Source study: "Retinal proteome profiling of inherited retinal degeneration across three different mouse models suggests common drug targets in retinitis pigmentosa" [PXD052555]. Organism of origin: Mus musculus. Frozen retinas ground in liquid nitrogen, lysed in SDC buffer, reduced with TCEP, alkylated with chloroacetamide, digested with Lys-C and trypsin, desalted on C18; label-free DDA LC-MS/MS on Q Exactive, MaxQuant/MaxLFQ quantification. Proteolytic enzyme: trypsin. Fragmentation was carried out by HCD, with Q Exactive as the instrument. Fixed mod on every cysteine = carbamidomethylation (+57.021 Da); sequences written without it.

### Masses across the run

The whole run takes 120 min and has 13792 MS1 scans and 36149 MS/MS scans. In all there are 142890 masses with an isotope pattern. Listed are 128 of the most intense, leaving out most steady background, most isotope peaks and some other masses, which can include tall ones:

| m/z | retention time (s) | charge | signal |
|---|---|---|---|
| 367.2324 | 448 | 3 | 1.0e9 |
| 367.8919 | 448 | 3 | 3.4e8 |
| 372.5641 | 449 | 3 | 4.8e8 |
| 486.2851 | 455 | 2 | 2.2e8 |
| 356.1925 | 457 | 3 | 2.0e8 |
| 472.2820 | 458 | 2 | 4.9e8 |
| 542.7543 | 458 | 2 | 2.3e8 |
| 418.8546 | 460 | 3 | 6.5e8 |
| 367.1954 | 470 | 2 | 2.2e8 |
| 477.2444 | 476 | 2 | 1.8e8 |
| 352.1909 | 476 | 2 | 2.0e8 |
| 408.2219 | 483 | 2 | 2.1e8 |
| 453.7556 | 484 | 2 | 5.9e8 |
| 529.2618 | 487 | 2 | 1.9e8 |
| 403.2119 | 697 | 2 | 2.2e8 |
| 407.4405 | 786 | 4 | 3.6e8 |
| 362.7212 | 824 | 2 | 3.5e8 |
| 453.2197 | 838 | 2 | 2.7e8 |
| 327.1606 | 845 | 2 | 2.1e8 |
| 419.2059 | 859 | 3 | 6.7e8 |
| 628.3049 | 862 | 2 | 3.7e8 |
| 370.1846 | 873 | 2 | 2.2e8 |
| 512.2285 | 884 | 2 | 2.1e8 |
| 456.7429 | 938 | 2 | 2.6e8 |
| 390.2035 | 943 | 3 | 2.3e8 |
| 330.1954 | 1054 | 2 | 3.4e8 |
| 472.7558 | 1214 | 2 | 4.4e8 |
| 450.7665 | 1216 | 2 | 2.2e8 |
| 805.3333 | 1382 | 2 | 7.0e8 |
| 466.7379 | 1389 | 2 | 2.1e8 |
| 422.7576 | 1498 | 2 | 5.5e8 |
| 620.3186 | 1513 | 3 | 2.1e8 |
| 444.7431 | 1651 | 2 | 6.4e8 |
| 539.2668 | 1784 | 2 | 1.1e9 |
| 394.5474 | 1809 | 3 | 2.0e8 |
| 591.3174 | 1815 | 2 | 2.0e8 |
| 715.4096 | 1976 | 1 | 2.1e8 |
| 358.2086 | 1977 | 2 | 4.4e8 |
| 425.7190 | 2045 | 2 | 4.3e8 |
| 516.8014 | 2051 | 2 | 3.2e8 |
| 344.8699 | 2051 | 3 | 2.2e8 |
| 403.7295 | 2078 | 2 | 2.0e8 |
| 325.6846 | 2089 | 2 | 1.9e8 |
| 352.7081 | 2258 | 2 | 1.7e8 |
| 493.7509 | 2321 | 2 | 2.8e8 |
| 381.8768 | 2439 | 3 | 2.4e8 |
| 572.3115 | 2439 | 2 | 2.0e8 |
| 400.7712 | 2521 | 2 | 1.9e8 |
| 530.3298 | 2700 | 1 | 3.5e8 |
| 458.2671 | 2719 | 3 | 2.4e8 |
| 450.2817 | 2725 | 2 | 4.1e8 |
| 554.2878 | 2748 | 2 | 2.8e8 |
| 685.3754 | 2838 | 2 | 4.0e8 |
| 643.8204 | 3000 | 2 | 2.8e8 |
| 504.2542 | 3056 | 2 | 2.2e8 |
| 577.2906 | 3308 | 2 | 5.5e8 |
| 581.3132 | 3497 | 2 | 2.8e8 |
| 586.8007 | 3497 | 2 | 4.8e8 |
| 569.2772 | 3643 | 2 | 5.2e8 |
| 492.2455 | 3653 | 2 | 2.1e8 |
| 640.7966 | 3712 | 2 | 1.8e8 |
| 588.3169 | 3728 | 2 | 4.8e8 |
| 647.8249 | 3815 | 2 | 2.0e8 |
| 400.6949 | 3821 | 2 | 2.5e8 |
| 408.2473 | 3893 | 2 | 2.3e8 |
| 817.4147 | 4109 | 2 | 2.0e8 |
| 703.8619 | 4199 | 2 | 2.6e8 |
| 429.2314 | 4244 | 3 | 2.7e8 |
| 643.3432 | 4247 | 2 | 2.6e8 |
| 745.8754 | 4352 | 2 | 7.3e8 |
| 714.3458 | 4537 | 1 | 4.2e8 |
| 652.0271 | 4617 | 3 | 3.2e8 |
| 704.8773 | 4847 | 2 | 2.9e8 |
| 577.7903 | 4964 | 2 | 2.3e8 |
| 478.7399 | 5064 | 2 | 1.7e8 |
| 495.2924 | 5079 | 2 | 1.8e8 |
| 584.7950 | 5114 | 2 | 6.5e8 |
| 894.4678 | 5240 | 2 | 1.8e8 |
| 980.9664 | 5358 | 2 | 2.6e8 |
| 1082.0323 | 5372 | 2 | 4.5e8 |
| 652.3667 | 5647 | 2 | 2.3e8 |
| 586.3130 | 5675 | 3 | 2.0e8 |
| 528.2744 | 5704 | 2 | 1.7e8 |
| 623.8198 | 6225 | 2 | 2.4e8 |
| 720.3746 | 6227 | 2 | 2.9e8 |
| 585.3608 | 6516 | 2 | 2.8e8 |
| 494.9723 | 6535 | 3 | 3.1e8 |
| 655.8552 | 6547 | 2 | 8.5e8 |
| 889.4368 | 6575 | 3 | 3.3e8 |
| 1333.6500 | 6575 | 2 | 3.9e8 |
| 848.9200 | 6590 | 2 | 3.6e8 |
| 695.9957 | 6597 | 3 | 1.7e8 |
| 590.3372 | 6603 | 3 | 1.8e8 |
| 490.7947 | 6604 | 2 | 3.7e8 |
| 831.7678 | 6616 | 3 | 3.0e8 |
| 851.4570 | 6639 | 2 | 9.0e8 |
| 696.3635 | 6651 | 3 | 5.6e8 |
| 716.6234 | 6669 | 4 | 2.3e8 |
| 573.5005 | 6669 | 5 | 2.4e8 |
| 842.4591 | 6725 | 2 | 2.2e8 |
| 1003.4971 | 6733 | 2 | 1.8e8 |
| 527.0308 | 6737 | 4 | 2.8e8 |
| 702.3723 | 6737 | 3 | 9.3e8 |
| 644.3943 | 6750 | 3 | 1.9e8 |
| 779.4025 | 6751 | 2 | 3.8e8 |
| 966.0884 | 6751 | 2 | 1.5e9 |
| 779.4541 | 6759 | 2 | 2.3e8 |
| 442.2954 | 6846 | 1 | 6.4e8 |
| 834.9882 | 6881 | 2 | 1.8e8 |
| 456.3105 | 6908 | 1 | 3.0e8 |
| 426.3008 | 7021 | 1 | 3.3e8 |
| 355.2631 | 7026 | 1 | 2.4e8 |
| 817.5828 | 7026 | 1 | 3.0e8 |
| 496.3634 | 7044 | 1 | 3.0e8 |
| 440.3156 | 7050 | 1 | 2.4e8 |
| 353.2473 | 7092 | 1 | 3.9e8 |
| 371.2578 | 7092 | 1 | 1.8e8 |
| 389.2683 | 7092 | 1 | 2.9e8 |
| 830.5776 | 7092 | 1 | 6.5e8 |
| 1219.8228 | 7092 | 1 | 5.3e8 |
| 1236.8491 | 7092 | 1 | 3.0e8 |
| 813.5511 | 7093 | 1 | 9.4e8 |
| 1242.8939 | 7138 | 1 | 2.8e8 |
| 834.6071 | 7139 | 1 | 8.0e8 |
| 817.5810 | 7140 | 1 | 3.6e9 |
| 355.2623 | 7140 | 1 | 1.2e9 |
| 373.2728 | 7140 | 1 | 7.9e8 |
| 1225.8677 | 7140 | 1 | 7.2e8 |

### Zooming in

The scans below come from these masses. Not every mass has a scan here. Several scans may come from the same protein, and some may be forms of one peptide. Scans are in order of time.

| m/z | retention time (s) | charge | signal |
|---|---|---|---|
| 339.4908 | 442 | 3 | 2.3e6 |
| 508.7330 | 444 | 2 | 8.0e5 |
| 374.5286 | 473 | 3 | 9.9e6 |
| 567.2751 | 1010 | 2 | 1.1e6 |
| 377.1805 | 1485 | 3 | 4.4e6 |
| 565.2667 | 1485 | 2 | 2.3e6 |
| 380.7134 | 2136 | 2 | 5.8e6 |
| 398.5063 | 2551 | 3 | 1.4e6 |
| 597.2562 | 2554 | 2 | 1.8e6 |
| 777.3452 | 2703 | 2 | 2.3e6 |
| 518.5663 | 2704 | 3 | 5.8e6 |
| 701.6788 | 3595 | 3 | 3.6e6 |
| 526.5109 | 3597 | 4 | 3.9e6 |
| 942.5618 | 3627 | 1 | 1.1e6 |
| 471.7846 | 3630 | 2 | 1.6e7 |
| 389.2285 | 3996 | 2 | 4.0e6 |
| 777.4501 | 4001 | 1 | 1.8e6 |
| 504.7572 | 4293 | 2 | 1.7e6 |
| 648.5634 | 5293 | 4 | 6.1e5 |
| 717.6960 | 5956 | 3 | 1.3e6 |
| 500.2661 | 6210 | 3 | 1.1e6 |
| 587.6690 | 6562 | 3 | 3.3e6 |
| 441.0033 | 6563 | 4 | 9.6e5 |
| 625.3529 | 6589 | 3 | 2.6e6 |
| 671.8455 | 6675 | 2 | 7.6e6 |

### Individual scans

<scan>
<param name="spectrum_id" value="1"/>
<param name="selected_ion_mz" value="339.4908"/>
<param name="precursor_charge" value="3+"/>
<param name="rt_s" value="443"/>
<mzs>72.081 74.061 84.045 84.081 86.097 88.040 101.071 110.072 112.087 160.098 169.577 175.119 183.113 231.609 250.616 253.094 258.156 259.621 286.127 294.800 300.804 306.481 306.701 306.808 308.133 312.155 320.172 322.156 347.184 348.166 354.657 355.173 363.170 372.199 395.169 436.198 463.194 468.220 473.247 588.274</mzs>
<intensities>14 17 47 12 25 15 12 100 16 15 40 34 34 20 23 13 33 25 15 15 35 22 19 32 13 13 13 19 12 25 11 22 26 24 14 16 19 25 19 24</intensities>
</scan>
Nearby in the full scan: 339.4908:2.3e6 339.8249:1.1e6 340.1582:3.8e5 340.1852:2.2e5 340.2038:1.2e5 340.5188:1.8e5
Candidates, best first:
1. QVHDTNM[+15.9949]R | secure, 99%
Source protein: Synaptic vesicle glycoprotein 2A (Sv2a, Q9JIS5) (or a close relative)
Annotation:
| m/z | ion |
|---|---|
| 72.081 | immonium V |
| 74.061 | immonium T |
| 84.045 | immonium Q-NH3 |
| 88.040 | immonium D |
| 101.071 | a1+ |
| 110.072 | immonium H |
| 112.087 | immonium R-NH3 |
| 175.119 | y1+ |
| 231.609 | b4-H2O++ |
| 258.156 | y2-CH4SO+ |
| 322.156 | y2+ |
| 347.184 | b3-H2O+ |
| 363.170 | y6-CH4SO++ |
| 372.199 | y3-CH4SO+ |
| 395.169 | y6++ |
| 436.198 | y3+ |
| 463.194 | b4-NH3+ |
| 473.247 | y4-CH4SO+ |
| 588.274 | y5-CH4SO+ |

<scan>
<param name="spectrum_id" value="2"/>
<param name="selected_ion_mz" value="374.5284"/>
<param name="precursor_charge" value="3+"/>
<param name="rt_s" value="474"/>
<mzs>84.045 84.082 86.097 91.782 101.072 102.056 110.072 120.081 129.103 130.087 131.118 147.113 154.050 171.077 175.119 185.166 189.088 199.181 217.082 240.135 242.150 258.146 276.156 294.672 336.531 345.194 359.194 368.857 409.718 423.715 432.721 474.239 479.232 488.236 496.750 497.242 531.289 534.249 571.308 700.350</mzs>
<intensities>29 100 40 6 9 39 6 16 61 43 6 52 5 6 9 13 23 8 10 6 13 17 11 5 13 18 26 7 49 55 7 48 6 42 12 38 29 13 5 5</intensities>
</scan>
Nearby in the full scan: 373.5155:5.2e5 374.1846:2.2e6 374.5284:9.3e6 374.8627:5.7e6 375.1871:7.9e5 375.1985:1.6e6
Candidates, best first:
1. RRQFEEEK | secure, 99%
Source protein: Septin-7 (Septin7, O55131)
Annotation:
| m/z | ion |
|---|---|
| 84.045 | immonium E-H2O |
| 84.082 | immonium K-NH3 |
| 101.072 | immonium Q |
| 102.056 | immonium E |
| 120.081 | immonium F |
| 129.103 | y1-H2O+ |
| 130.087 | y1-NH3+ |
| 147.113 | y1+ |
| 258.146 | y2-H2O+ |
| 276.156 | y2+ |
| 294.672 | b4++ |
| 359.194 | b5++ |
| 368.857 | p-NH3+++ |
| 423.715 | b6++ |
| 474.239 | y7-H2O++ |
| 479.232 | b7-H2O++ |
| 488.236 | b7++ |
| 571.308 | b4-NH3+ |
| 700.350 | b5-NH3+ |

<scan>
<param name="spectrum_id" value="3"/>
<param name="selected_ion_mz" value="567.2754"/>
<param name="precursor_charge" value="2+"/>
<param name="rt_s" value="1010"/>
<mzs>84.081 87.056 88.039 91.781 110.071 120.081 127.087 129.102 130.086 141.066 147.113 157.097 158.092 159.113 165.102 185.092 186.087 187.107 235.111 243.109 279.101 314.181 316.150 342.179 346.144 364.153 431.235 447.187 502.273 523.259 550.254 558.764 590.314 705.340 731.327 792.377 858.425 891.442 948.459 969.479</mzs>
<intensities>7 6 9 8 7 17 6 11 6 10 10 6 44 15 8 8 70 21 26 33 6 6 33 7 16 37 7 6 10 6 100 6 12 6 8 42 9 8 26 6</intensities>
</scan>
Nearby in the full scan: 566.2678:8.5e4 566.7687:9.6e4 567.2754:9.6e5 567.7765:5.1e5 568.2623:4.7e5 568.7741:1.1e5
Candidates, best first:
1. NAGVSDGSEVAK | secure, 99%
Source protein: Adenosine 5'-monophosphoramidase HINT2 (Hint2, Q9D0S9)
Annotation:
| m/z | ion |
|---|---|
| 84.081 | immonium K-NH3 |
| 87.056 | a1+ |
| 88.039 | immonium D |
| 129.102 | y1-H2O+ |
| 130.086 | y1-NH3+ |
| 147.113 | y1+ |
| 157.097 | internal-GV |
| 158.092 | a2+ |
| 159.113 | internal-VS-CO |
| 186.087 | b2+ |
| 187.107 | internal-VS |
| 243.109 | b3+ |
| 314.181 | a4+ |
| 316.150 | internal-SEV |
| 342.179 | b4+ |
| 558.764 | p-NH3++ |
| 590.314 | y6+ |
| 705.340 | y7+ |
| 792.377 | y8+ |
| 891.442 | y9+ |
| 948.459 | y10+ |

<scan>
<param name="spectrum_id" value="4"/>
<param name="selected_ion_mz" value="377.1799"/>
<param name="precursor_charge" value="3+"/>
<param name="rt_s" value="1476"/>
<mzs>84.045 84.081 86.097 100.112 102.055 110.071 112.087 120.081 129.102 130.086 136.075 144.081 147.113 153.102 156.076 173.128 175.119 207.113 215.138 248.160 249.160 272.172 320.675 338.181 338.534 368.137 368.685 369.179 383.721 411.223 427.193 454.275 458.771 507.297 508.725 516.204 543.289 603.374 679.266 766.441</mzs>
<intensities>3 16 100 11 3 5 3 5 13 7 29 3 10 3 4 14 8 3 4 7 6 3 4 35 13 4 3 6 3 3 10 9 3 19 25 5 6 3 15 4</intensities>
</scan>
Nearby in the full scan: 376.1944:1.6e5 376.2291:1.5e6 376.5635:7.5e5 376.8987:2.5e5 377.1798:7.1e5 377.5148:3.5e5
Candidates, best first:
1. LYERDDYR | secure, 98%
Source protein: Gamma-crystallin A (Cryga, P04345)
Annotation:
| m/z | ion |
|---|---|
| 84.045 | immonium E-H2O |
| 86.097 | immonium L/I |
| 102.055 | immonium E |
| 112.087 | immonium R-NH3 |
| 136.075 | immonium Y |
| 175.119 | y1+ |
| 249.160 | a2+ |
| 338.181 | y2+ |
| 427.193 | y6++ |
| 508.725 | y7++ |
| 516.204 | internal-ERDD |

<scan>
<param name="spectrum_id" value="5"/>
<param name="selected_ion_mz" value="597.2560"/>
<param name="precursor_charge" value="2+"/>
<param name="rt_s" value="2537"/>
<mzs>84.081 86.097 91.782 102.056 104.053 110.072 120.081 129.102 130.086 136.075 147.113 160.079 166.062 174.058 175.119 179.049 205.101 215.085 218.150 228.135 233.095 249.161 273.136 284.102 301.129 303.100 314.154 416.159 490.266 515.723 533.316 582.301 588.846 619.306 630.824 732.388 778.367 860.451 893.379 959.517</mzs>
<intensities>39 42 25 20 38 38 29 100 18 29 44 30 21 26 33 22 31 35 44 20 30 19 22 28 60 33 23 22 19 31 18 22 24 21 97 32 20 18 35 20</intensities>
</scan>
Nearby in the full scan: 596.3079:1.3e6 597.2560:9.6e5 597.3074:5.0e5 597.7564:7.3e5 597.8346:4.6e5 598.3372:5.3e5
Candidates, best first:
1. YHDWGAMDAK | secure, 99%
Source protein: Gamma-crystallin A (Cryga, P04345)
Annotation:
| m/z | ion |
|---|---|
| 84.081 | immonium K-NH3 |
| 104.053 | immonium M |
| 110.072 | immonium H |
| 129.102 | y1-H2O+ |
| 130.086 | y1-NH3+ |
| 136.075 | immonium Y |
| 147.113 | y1+ |
| 218.150 | y2+ |
| 273.136 | a2+ |
| 301.129 | b2+ |
| 416.159 | b3+ |
| 515.723 | y9++ |
| 893.379 | y8+ |

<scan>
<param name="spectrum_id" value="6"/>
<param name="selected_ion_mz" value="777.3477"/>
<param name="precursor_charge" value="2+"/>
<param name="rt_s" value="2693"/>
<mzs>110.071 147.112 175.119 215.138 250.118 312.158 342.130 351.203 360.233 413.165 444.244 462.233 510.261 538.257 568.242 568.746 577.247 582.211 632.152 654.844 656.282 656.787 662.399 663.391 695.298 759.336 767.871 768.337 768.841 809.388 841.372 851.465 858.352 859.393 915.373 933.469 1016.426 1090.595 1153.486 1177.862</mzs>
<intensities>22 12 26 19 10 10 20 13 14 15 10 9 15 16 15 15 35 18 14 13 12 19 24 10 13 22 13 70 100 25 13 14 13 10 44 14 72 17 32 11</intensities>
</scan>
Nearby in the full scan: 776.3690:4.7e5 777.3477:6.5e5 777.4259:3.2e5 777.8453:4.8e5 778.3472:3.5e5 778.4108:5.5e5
Candidates, best first:
1. ELSAHTGYLSCCR | secure, 99%
Source protein: Guanine nucleotide-binding protein G(I)/G(S)/G(T) subunit beta-3 (Gnb3, Q61011)
Annotation:
| m/z | ion |
|---|---|
| 110.071 | immonium H |
| 175.119 | y1+ |
| 215.138 | a2+ |
| 312.158 | b3-H2O+ |
| 538.257 | b5+ |
| 568.242 | y9-H2O++ |
| 568.746 | y9-H2O++ isotope |
| 577.247 | y9++ |
| 582.211 | y4+ |
| 656.282 | y11++ |
| 656.787 | y11++ isotope |
| 695.298 | y5+ |
| 768.337 | p-H2O++ |
| 768.841 | p-H2O++ isotope |
| 858.352 | y6+ |
| 859.393 | b8+ |
| 915.373 | y7+ |
| 1016.426 | y8+ |
| 1153.486 | y9+ |

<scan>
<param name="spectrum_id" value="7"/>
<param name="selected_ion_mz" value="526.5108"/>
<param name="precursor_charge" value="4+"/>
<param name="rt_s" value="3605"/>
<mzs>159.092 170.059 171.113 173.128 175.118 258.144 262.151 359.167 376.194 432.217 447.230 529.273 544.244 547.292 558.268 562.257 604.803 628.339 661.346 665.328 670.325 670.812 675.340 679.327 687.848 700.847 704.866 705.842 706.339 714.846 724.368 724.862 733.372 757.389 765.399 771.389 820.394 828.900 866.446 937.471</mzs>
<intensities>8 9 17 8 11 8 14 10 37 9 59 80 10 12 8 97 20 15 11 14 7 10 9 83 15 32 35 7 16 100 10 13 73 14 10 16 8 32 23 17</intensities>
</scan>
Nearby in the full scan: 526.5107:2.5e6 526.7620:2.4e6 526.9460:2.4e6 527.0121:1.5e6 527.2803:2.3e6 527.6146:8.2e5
Candidates, best first:
1. WREEQTERLEALDANSR | secure, 99%
Source protein: Clathrin light chain A (Clta, O08585)
Annotation:
| m/z | ion |
|---|---|
| 159.092 | immonium W |
| 175.118 | y1+ |
| 262.151 | y2+ |
| 359.167 | y3-NH3+ |
| 376.194 | y3+ |
| 447.230 | y4+ |
| 544.244 | y5-H2O+ |
| 558.268 | b8++ |
| 562.257 | y5+ |
| 670.325 | b10-H2O++ |
| 670.812 | b10-NH3++ |
| 675.340 | y6+ |
| 679.327 | b10++ |
| 687.848 | y12++ |
| 705.842 | b11-H2O++ |
| 706.339 | b11-NH3++ |
| 714.846 | b11++ |
| 771.389 | b12++ |
| 820.394 | b13-NH3++ |
| 828.900 | b13++ |
Another precursor seems to contribute: IGSLDNITHVPGGGNK (3+), giving b2+ 171.113, b3+ 258.144, y5+ 432.217, y6+ 529.273, y7+ 628.339, y8+ 765.399, y9+ 866.446

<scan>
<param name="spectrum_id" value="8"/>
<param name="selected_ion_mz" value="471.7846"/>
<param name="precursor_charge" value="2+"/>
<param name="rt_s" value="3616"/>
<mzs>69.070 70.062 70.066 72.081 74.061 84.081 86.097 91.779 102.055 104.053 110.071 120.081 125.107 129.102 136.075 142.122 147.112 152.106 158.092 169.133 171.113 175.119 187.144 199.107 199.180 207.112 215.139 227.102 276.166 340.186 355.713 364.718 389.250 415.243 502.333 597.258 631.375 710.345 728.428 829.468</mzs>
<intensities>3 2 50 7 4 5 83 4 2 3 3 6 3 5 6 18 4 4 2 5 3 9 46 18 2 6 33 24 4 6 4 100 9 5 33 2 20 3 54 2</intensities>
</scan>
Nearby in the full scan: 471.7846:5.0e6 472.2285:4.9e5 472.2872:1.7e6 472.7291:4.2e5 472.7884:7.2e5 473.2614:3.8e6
Candidates, best first:
1. ITPELLTR | secure, 99%
Source protein: Hexokinase-1 (Hk1, P17710)
Annotation:
| m/z | ion |
|---|---|
| 70.066 | immonium P |
| 74.061 | immonium T |
| 86.097 | immonium L/I |
| 102.055 | immonium E |
| 158.092 | y1-NH3+ |
| 171.113 | internal-TP-CO |
| 175.119 | y1+ |
| 187.144 | a2+ |
| 199.107 | internal-TP |
| 215.139 | b2+ |
| 227.102 | internal-PE |
| 276.166 | y2+ |
| 340.186 | internal-PEL |
| 355.713 | y6-H2O++ |
| 364.718 | y6++ |
| 389.250 | y3+ |
| 415.243 | y7++ |
| 502.333 | y4+ |
| 631.375 | y5+ |
| 728.428 | y6+ |
| 829.468 | y7+ |

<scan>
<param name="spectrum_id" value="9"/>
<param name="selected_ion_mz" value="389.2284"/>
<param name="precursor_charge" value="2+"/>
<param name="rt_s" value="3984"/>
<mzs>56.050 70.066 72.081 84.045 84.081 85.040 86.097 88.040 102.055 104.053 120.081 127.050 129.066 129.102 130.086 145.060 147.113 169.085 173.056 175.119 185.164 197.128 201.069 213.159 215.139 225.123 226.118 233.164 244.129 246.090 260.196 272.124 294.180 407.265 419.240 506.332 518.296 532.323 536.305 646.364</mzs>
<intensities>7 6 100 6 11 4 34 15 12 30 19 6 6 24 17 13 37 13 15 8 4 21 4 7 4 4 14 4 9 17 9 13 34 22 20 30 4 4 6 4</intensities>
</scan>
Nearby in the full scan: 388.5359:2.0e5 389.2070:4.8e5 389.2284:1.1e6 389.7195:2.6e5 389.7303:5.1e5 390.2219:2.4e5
Candidates, best first:
1. DGVVLFK | secure, 99%
Source protein: Protein disulfide-isomerase (P4hb, P09103)
Annotation:
| m/z | ion |
|---|---|
| 72.081 | immonium V |
| 84.081 | immonium K-NH3 |
| 86.097 | immonium L/I |
| 88.040 | a1+ |
| 120.081 | immonium F |
| 129.102 | y1-H2O+ |
| 130.086 | y1-NH3+ |
| 145.060 | a2+ |
| 147.113 | y1+ |
| 173.056 | b2+ |
| 185.164 | internal-VL-CO |
| 213.159 | internal-VL |
| 244.129 | a3+ |
| 272.124 | b3+ |
| 294.180 | y2+ |
| 407.265 | y3+ |
| 506.332 | y4+ |

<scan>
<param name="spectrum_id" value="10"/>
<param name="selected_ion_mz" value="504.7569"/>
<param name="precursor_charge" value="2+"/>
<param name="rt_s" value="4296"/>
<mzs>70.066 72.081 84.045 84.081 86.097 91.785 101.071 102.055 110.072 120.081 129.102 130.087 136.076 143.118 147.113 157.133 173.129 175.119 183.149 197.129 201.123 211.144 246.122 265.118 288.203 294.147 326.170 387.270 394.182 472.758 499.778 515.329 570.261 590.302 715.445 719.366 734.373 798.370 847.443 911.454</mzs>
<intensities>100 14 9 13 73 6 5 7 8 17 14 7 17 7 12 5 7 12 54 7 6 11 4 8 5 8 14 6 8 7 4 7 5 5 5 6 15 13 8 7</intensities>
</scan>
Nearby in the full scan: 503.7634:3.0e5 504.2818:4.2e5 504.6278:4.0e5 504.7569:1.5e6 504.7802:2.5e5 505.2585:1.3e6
Candidates, best first:
1. PLDIEFM[+15.9949]K | probable, 85%
2. PLDLEFM[+15.9949]K | outside chance, 15%
Source protein: Septin-7 (Septin7, O55131) (or a close relative)
Annotation, taking the likeliest candidate:
| m/z | ion |
|---|---|
| 70.066 | immonium P |
| 84.045 | immonium E-H2O |
| 84.081 | immonium K-NH3 |
| 86.097 | immonium L/I |
| 102.055 | immonium E |
| 120.081 | immonium F |
| 129.102 | y1-H2O+ |
| 130.087 | y1-NH3+ |
| 147.113 | y1+ |
| 183.149 | a2+ |
| 211.144 | b2+ |
| 294.147 | y2+ |
| 326.170 | b3+ |
| 472.758 | p-CH4SO++ |
| 570.261 | y4+ |
| 734.373 | y6-CH4SO+ |
| 798.370 | y6+ |
| 911.454 | y7+ |

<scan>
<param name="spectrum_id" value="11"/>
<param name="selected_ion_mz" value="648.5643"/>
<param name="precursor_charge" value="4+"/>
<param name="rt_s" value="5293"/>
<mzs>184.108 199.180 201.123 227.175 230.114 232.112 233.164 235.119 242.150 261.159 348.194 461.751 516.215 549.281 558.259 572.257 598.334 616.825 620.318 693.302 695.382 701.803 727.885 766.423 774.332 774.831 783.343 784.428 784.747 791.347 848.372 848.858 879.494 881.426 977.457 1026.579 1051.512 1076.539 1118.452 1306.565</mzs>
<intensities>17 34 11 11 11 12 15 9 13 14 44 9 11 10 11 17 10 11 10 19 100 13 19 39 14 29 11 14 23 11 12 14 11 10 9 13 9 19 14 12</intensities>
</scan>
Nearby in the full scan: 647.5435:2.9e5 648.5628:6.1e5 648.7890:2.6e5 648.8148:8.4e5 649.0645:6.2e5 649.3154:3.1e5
Candidates, best first:
1. QMPDNRVQCCLYFIAPSGHGLK | probable, 90%
Source protein: Septin-7 (Septin7, O55131)
Annotation:
| m/z | ion |
|---|---|
| 232.112 | a2+ |
| 233.164 | internal-FI-CO |
| 261.159 | internal-FI |
| 348.194 | y7++ |
| 549.281 | internal-PSGHGL |
| 598.334 | y6+ |
| 693.302 | b11-NH3++ |
| 695.382 | y7+ |
| 701.803 | b11++ |
| 766.423 | y8+ |
| 774.332 | b12-H2O++ |
| 774.831 | b12-NH3++ |
| 783.343 | b12++ |
| 848.372 | b13-NH3++ |
| 879.494 | y9+ |
| 1026.579 | y10+ |
| 1051.512 | y18-H2O++ |

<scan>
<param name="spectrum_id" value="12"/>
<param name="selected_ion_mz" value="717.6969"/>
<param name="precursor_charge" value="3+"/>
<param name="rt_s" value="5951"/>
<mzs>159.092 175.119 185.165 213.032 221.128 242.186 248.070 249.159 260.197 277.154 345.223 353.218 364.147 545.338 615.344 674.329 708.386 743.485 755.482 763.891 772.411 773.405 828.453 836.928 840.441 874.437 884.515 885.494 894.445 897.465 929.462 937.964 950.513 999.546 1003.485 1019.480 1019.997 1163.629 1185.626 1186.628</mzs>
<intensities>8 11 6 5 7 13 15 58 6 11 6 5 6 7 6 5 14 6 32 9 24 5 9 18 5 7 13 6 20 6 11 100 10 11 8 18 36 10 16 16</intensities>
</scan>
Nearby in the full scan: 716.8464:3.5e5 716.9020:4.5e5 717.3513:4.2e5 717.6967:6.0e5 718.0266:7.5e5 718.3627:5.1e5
Candidates, best first:
1. LYSDEQWVEVERTEVLR | secure, 99%
Source protein: Copine-6 (Cpne6, Q9Z140)
Annotation:
| m/z | ion |
|---|---|
| 159.092 | immonium W |
| 175.119 | y1+ |
| 249.159 | a2+ |
| 277.154 | b2+ |
| 615.344 | y10++ |
| 708.386 | y11++ |
| 763.891 | y12-NH3++ |
| 772.411 | y12++ |
| 836.928 | y13++ |
| 894.445 | y14++ |
| 937.964 | y15++ |
Another precursor seems to contribute: SCWDEPLSIAVR (2+), giving b2+ 248.070, y3+ 345.223, y5+ 545.338, y8+ 884.515, y9+ 999.546, y10+ 1185.626

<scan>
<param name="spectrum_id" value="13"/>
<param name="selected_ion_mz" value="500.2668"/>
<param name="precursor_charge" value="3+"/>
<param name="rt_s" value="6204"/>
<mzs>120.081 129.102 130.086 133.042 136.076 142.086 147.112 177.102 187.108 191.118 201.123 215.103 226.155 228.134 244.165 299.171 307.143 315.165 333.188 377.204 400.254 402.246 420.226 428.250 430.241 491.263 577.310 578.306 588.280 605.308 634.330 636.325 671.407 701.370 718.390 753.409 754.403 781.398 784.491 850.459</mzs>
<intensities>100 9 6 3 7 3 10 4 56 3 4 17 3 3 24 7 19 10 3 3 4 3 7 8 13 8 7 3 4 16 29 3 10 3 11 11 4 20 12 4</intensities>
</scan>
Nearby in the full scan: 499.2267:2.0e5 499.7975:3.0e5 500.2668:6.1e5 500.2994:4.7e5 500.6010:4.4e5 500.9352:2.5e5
Candidates, best first:
1. RTTAFGFLNALCK | secure, 99%
Source protein: Synaptic vesicle glycoprotein 2A (Sv2a, Q9JIS5)
Annotation:
| m/z | ion |
|---|---|
| 120.081 | immonium F |
| 129.102 | y1-H2O+ |
| 130.086 | y1-NH3+ |
| 133.042 | immonium C(cam) |
| 147.112 | y1+ |
| 228.134 | internal-LN |
| 299.171 | internal-LNA |
| 307.143 | y2+ |
| 402.246 | a4+ |
| 420.226 | y3+ |
| 430.241 | b4+ |
| 491.263 | y4+ |
| 577.310 | b5+ |
| 588.280 | y5-NH3+ |
| 605.308 | y5+ |
| 634.330 | b6+ |
| 701.370 | y6-NH3+ |
| 718.390 | y6+ |
| 781.398 | b7+ |

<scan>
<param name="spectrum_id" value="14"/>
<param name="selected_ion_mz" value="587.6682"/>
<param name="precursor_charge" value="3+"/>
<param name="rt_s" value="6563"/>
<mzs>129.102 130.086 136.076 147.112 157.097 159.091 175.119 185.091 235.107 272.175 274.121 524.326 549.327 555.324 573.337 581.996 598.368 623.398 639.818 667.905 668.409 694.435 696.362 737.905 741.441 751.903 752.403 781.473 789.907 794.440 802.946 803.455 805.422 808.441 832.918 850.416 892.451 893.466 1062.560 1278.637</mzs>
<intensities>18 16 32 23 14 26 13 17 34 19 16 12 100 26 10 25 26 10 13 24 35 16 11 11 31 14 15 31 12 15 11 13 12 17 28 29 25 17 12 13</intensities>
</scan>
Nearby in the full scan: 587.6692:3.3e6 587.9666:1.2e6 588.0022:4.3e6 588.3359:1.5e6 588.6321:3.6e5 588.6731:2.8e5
Candidates, best first:
1. DFFRGLNISAVRLPR | probable, 90%
Source protein: Eukaryotic translation initiation factor 4B (Eif4b, Q8BGD9)
Annotation:
| m/z | ion |
|---|---|
| 175.119 | y1+ |
| 235.107 | a2+ |
| 272.175 | y2+ |
| 524.326 | y4-NH3+ |
| 549.327 | y14+++ |
| 581.996 | p-NH3+++ |
| 598.368 | y11++ |
| 623.398 | y5-NH3+ |
| 667.905 | y12-NH3++ |
| 668.409 | y12-NH3++ isotope |
| 694.435 | y6-NH3+ |
| 741.441 | y13-NH3++ |
| 781.473 | y7-NH3+ |
| 850.416 | b7+ |

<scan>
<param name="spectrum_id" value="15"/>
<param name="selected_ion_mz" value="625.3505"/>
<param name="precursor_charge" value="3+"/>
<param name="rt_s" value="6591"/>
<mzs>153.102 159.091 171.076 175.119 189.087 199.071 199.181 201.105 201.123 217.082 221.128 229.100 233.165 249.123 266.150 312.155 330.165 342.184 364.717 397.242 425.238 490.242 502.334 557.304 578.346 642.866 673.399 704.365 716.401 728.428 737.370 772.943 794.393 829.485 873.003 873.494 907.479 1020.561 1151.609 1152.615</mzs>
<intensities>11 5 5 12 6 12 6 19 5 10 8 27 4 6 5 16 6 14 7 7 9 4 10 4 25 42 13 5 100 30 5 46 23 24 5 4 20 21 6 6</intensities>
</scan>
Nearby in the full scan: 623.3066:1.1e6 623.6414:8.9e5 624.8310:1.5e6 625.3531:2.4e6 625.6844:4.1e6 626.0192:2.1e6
Against scan 8, this peptide measures about 931.48 Da heavier. The peaks in common include scan 8's y1+, y4+, y6+ and y6++.
Candidates, best first:
1. ESLLFEGRITPELLTR | secure, 99%
Source protein: Hexokinase-1 (Hk1, P17710)
Annotation:
| m/z | ion |
|---|---|
| 175.119 | y1+ |
| 189.087 | a2+ |
| 199.071 | b2-H2O+ |
| 201.123 | internal-SL |
| 217.082 | b2+ |
| 312.155 | b3-H2O+ |
| 330.165 | b3+ |
| 364.717 | y6++ |
| 425.238 | b4-H2O+ |
| 490.242 | internal-FEGR |
| 502.334 | y4+ |
| 578.346 | y10++ |
| 642.866 | y11++ |
| 716.401 | y12++ |
| 728.428 | y6+ |
| 772.943 | y13++ |
| 873.003 | y15++ |
Another precursor seems to contribute: PMILGYWNVR (2+), giving b2+ 229.100, b3+ 342.184, y5+ 737.370, y6+ 794.393, y7+ 907.479, y8+ 1020.561, y9+ 1151.609

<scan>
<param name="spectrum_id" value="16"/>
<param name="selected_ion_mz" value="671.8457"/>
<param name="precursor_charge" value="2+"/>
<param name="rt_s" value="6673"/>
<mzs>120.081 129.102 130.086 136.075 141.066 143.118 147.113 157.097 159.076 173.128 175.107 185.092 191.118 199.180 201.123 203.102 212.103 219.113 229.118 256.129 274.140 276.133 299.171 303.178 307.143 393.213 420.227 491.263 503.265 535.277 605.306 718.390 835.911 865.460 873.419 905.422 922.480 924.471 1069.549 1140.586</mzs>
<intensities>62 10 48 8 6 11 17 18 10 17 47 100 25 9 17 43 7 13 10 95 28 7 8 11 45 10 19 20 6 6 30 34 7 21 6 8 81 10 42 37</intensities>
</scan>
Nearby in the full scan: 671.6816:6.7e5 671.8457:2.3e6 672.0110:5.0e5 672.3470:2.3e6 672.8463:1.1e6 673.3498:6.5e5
Compared with scan 13, this peptide measures about 156.10 Da lighter. Recurring here: that scan's y1+, y2+, y3+, y4+, y5+ and y6+. Moved by the same mass: that scan's b4+ to 274.140 (b3+ here).
Candidates, best first:
1. TTAFGFLNALCK | secure, 99%
Source protein: Synaptic vesicle glycoprotein 2A (Sv2a, Q9JIS5)
Annotation:
| m/z | ion |
|---|---|
| 120.081 | immonium F |
| 129.102 | y1-H2O+ |
| 130.086 | y1-NH3+ |
| 147.113 | y1+ |
| 175.107 | a2+ |
| 185.092 | b2-H2O+ |
| 191.118 | internal-AF-CO |
| 203.102 | b2+ |
| 219.113 | internal-AF |
| 256.129 | b3-H2O+ |
| 274.140 | b3+ |
| 276.133 | internal-AFG |
| 299.171 | internal-LNA |
| 307.143 | y2+ |
| 420.227 | y3+ |
| 491.263 | y4+ |
| 535.277 | y9++ |
| 605.306 | y5+ |
| 718.390 | y6+ |
| 865.460 | y7+ |
| 922.480 | y8+ |
| 1069.549 | y9+ |
| 1140.586 | y10+ |

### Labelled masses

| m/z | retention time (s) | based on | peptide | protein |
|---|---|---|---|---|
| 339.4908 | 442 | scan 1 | QVHDTNM[+15.9949]R | Sv2a (or a close relative) |
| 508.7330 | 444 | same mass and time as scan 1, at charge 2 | QVHDTNM[+15.9949]R | Sv2a (or a close relative) |
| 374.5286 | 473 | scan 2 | RRQFEEEK | Septin7 |
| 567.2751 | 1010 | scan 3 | NAGVSDGSEVAK | Hint2 |
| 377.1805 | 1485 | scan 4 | LYERDDYR | Cryga |
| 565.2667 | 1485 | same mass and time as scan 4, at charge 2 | LYERDDYR | Cryga |
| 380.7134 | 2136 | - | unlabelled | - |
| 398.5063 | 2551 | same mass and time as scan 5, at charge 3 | YHDWGAMDAK | Cryga |
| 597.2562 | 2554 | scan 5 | YHDWGAMDAK | Cryga |
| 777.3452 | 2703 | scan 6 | ELSAHTGYLSCCR | Gnb3 |
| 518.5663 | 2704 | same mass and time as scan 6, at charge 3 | ELSAHTGYLSCCR | Gnb3 |
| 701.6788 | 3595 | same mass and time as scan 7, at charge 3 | WREEQTERLEALDANSR | Clta |
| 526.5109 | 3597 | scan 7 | WREEQTERLEALDANSR | Clta |
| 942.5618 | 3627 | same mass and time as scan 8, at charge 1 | ITPELLTR | Hk1 |
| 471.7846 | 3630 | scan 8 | ITPELLTR | Hk1 |
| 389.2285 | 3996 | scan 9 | DGVVLFK | P4hb |
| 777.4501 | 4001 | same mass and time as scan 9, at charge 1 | DGVVLFK | P4hb |
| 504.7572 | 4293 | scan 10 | PLDIEFM[+15.9949]K | Septin7 (or a close relative) |
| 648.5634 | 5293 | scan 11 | QMPDNRVQCCLYFIAPSGHGLK | Septin7 |
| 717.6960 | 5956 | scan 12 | LYSDEQWVEVERTEVLR | Cpne6 |
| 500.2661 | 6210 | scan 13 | RTTAFGFLNALCK | Sv2a |
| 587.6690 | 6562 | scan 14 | DFFRGLNISAVRLPR | Eif4b |
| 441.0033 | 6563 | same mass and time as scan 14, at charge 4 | DFFRGLNISAVRLPR | Eif4b |
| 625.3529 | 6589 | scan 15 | ESLLFEGRITPELLTR | Hk1 |
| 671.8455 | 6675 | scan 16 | TTAFGFLNALCK | Sv2a |

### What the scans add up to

- Scans 1, 13 and 16: 3 peptides of Synaptic vesicle glycoprotein 2A (Sv2a, Q9JIS5). These scans cover residues 376-383 and 682-694 of its 742 residues. 1 of the peptides could also come from a close relative.
- Scans 2, 10 and 11: 3 peptides of Septin-7 (Septin7, O55131). These scans cover residues 151-180 and 400-407 of its 436 residues. 1 of the peptides could also come from a close relative.
- Scans 4 and 5: 2 peptides of Gamma-crystallin A (Cryga, P04345). These scans cover residues 92-99 and 154-163 of its 174 residues.
- Scans 8 and 15: 2 peptides of Hexokinase-1 (Hk1, P17710). These scans cover residues 372-387 of its 974 residues.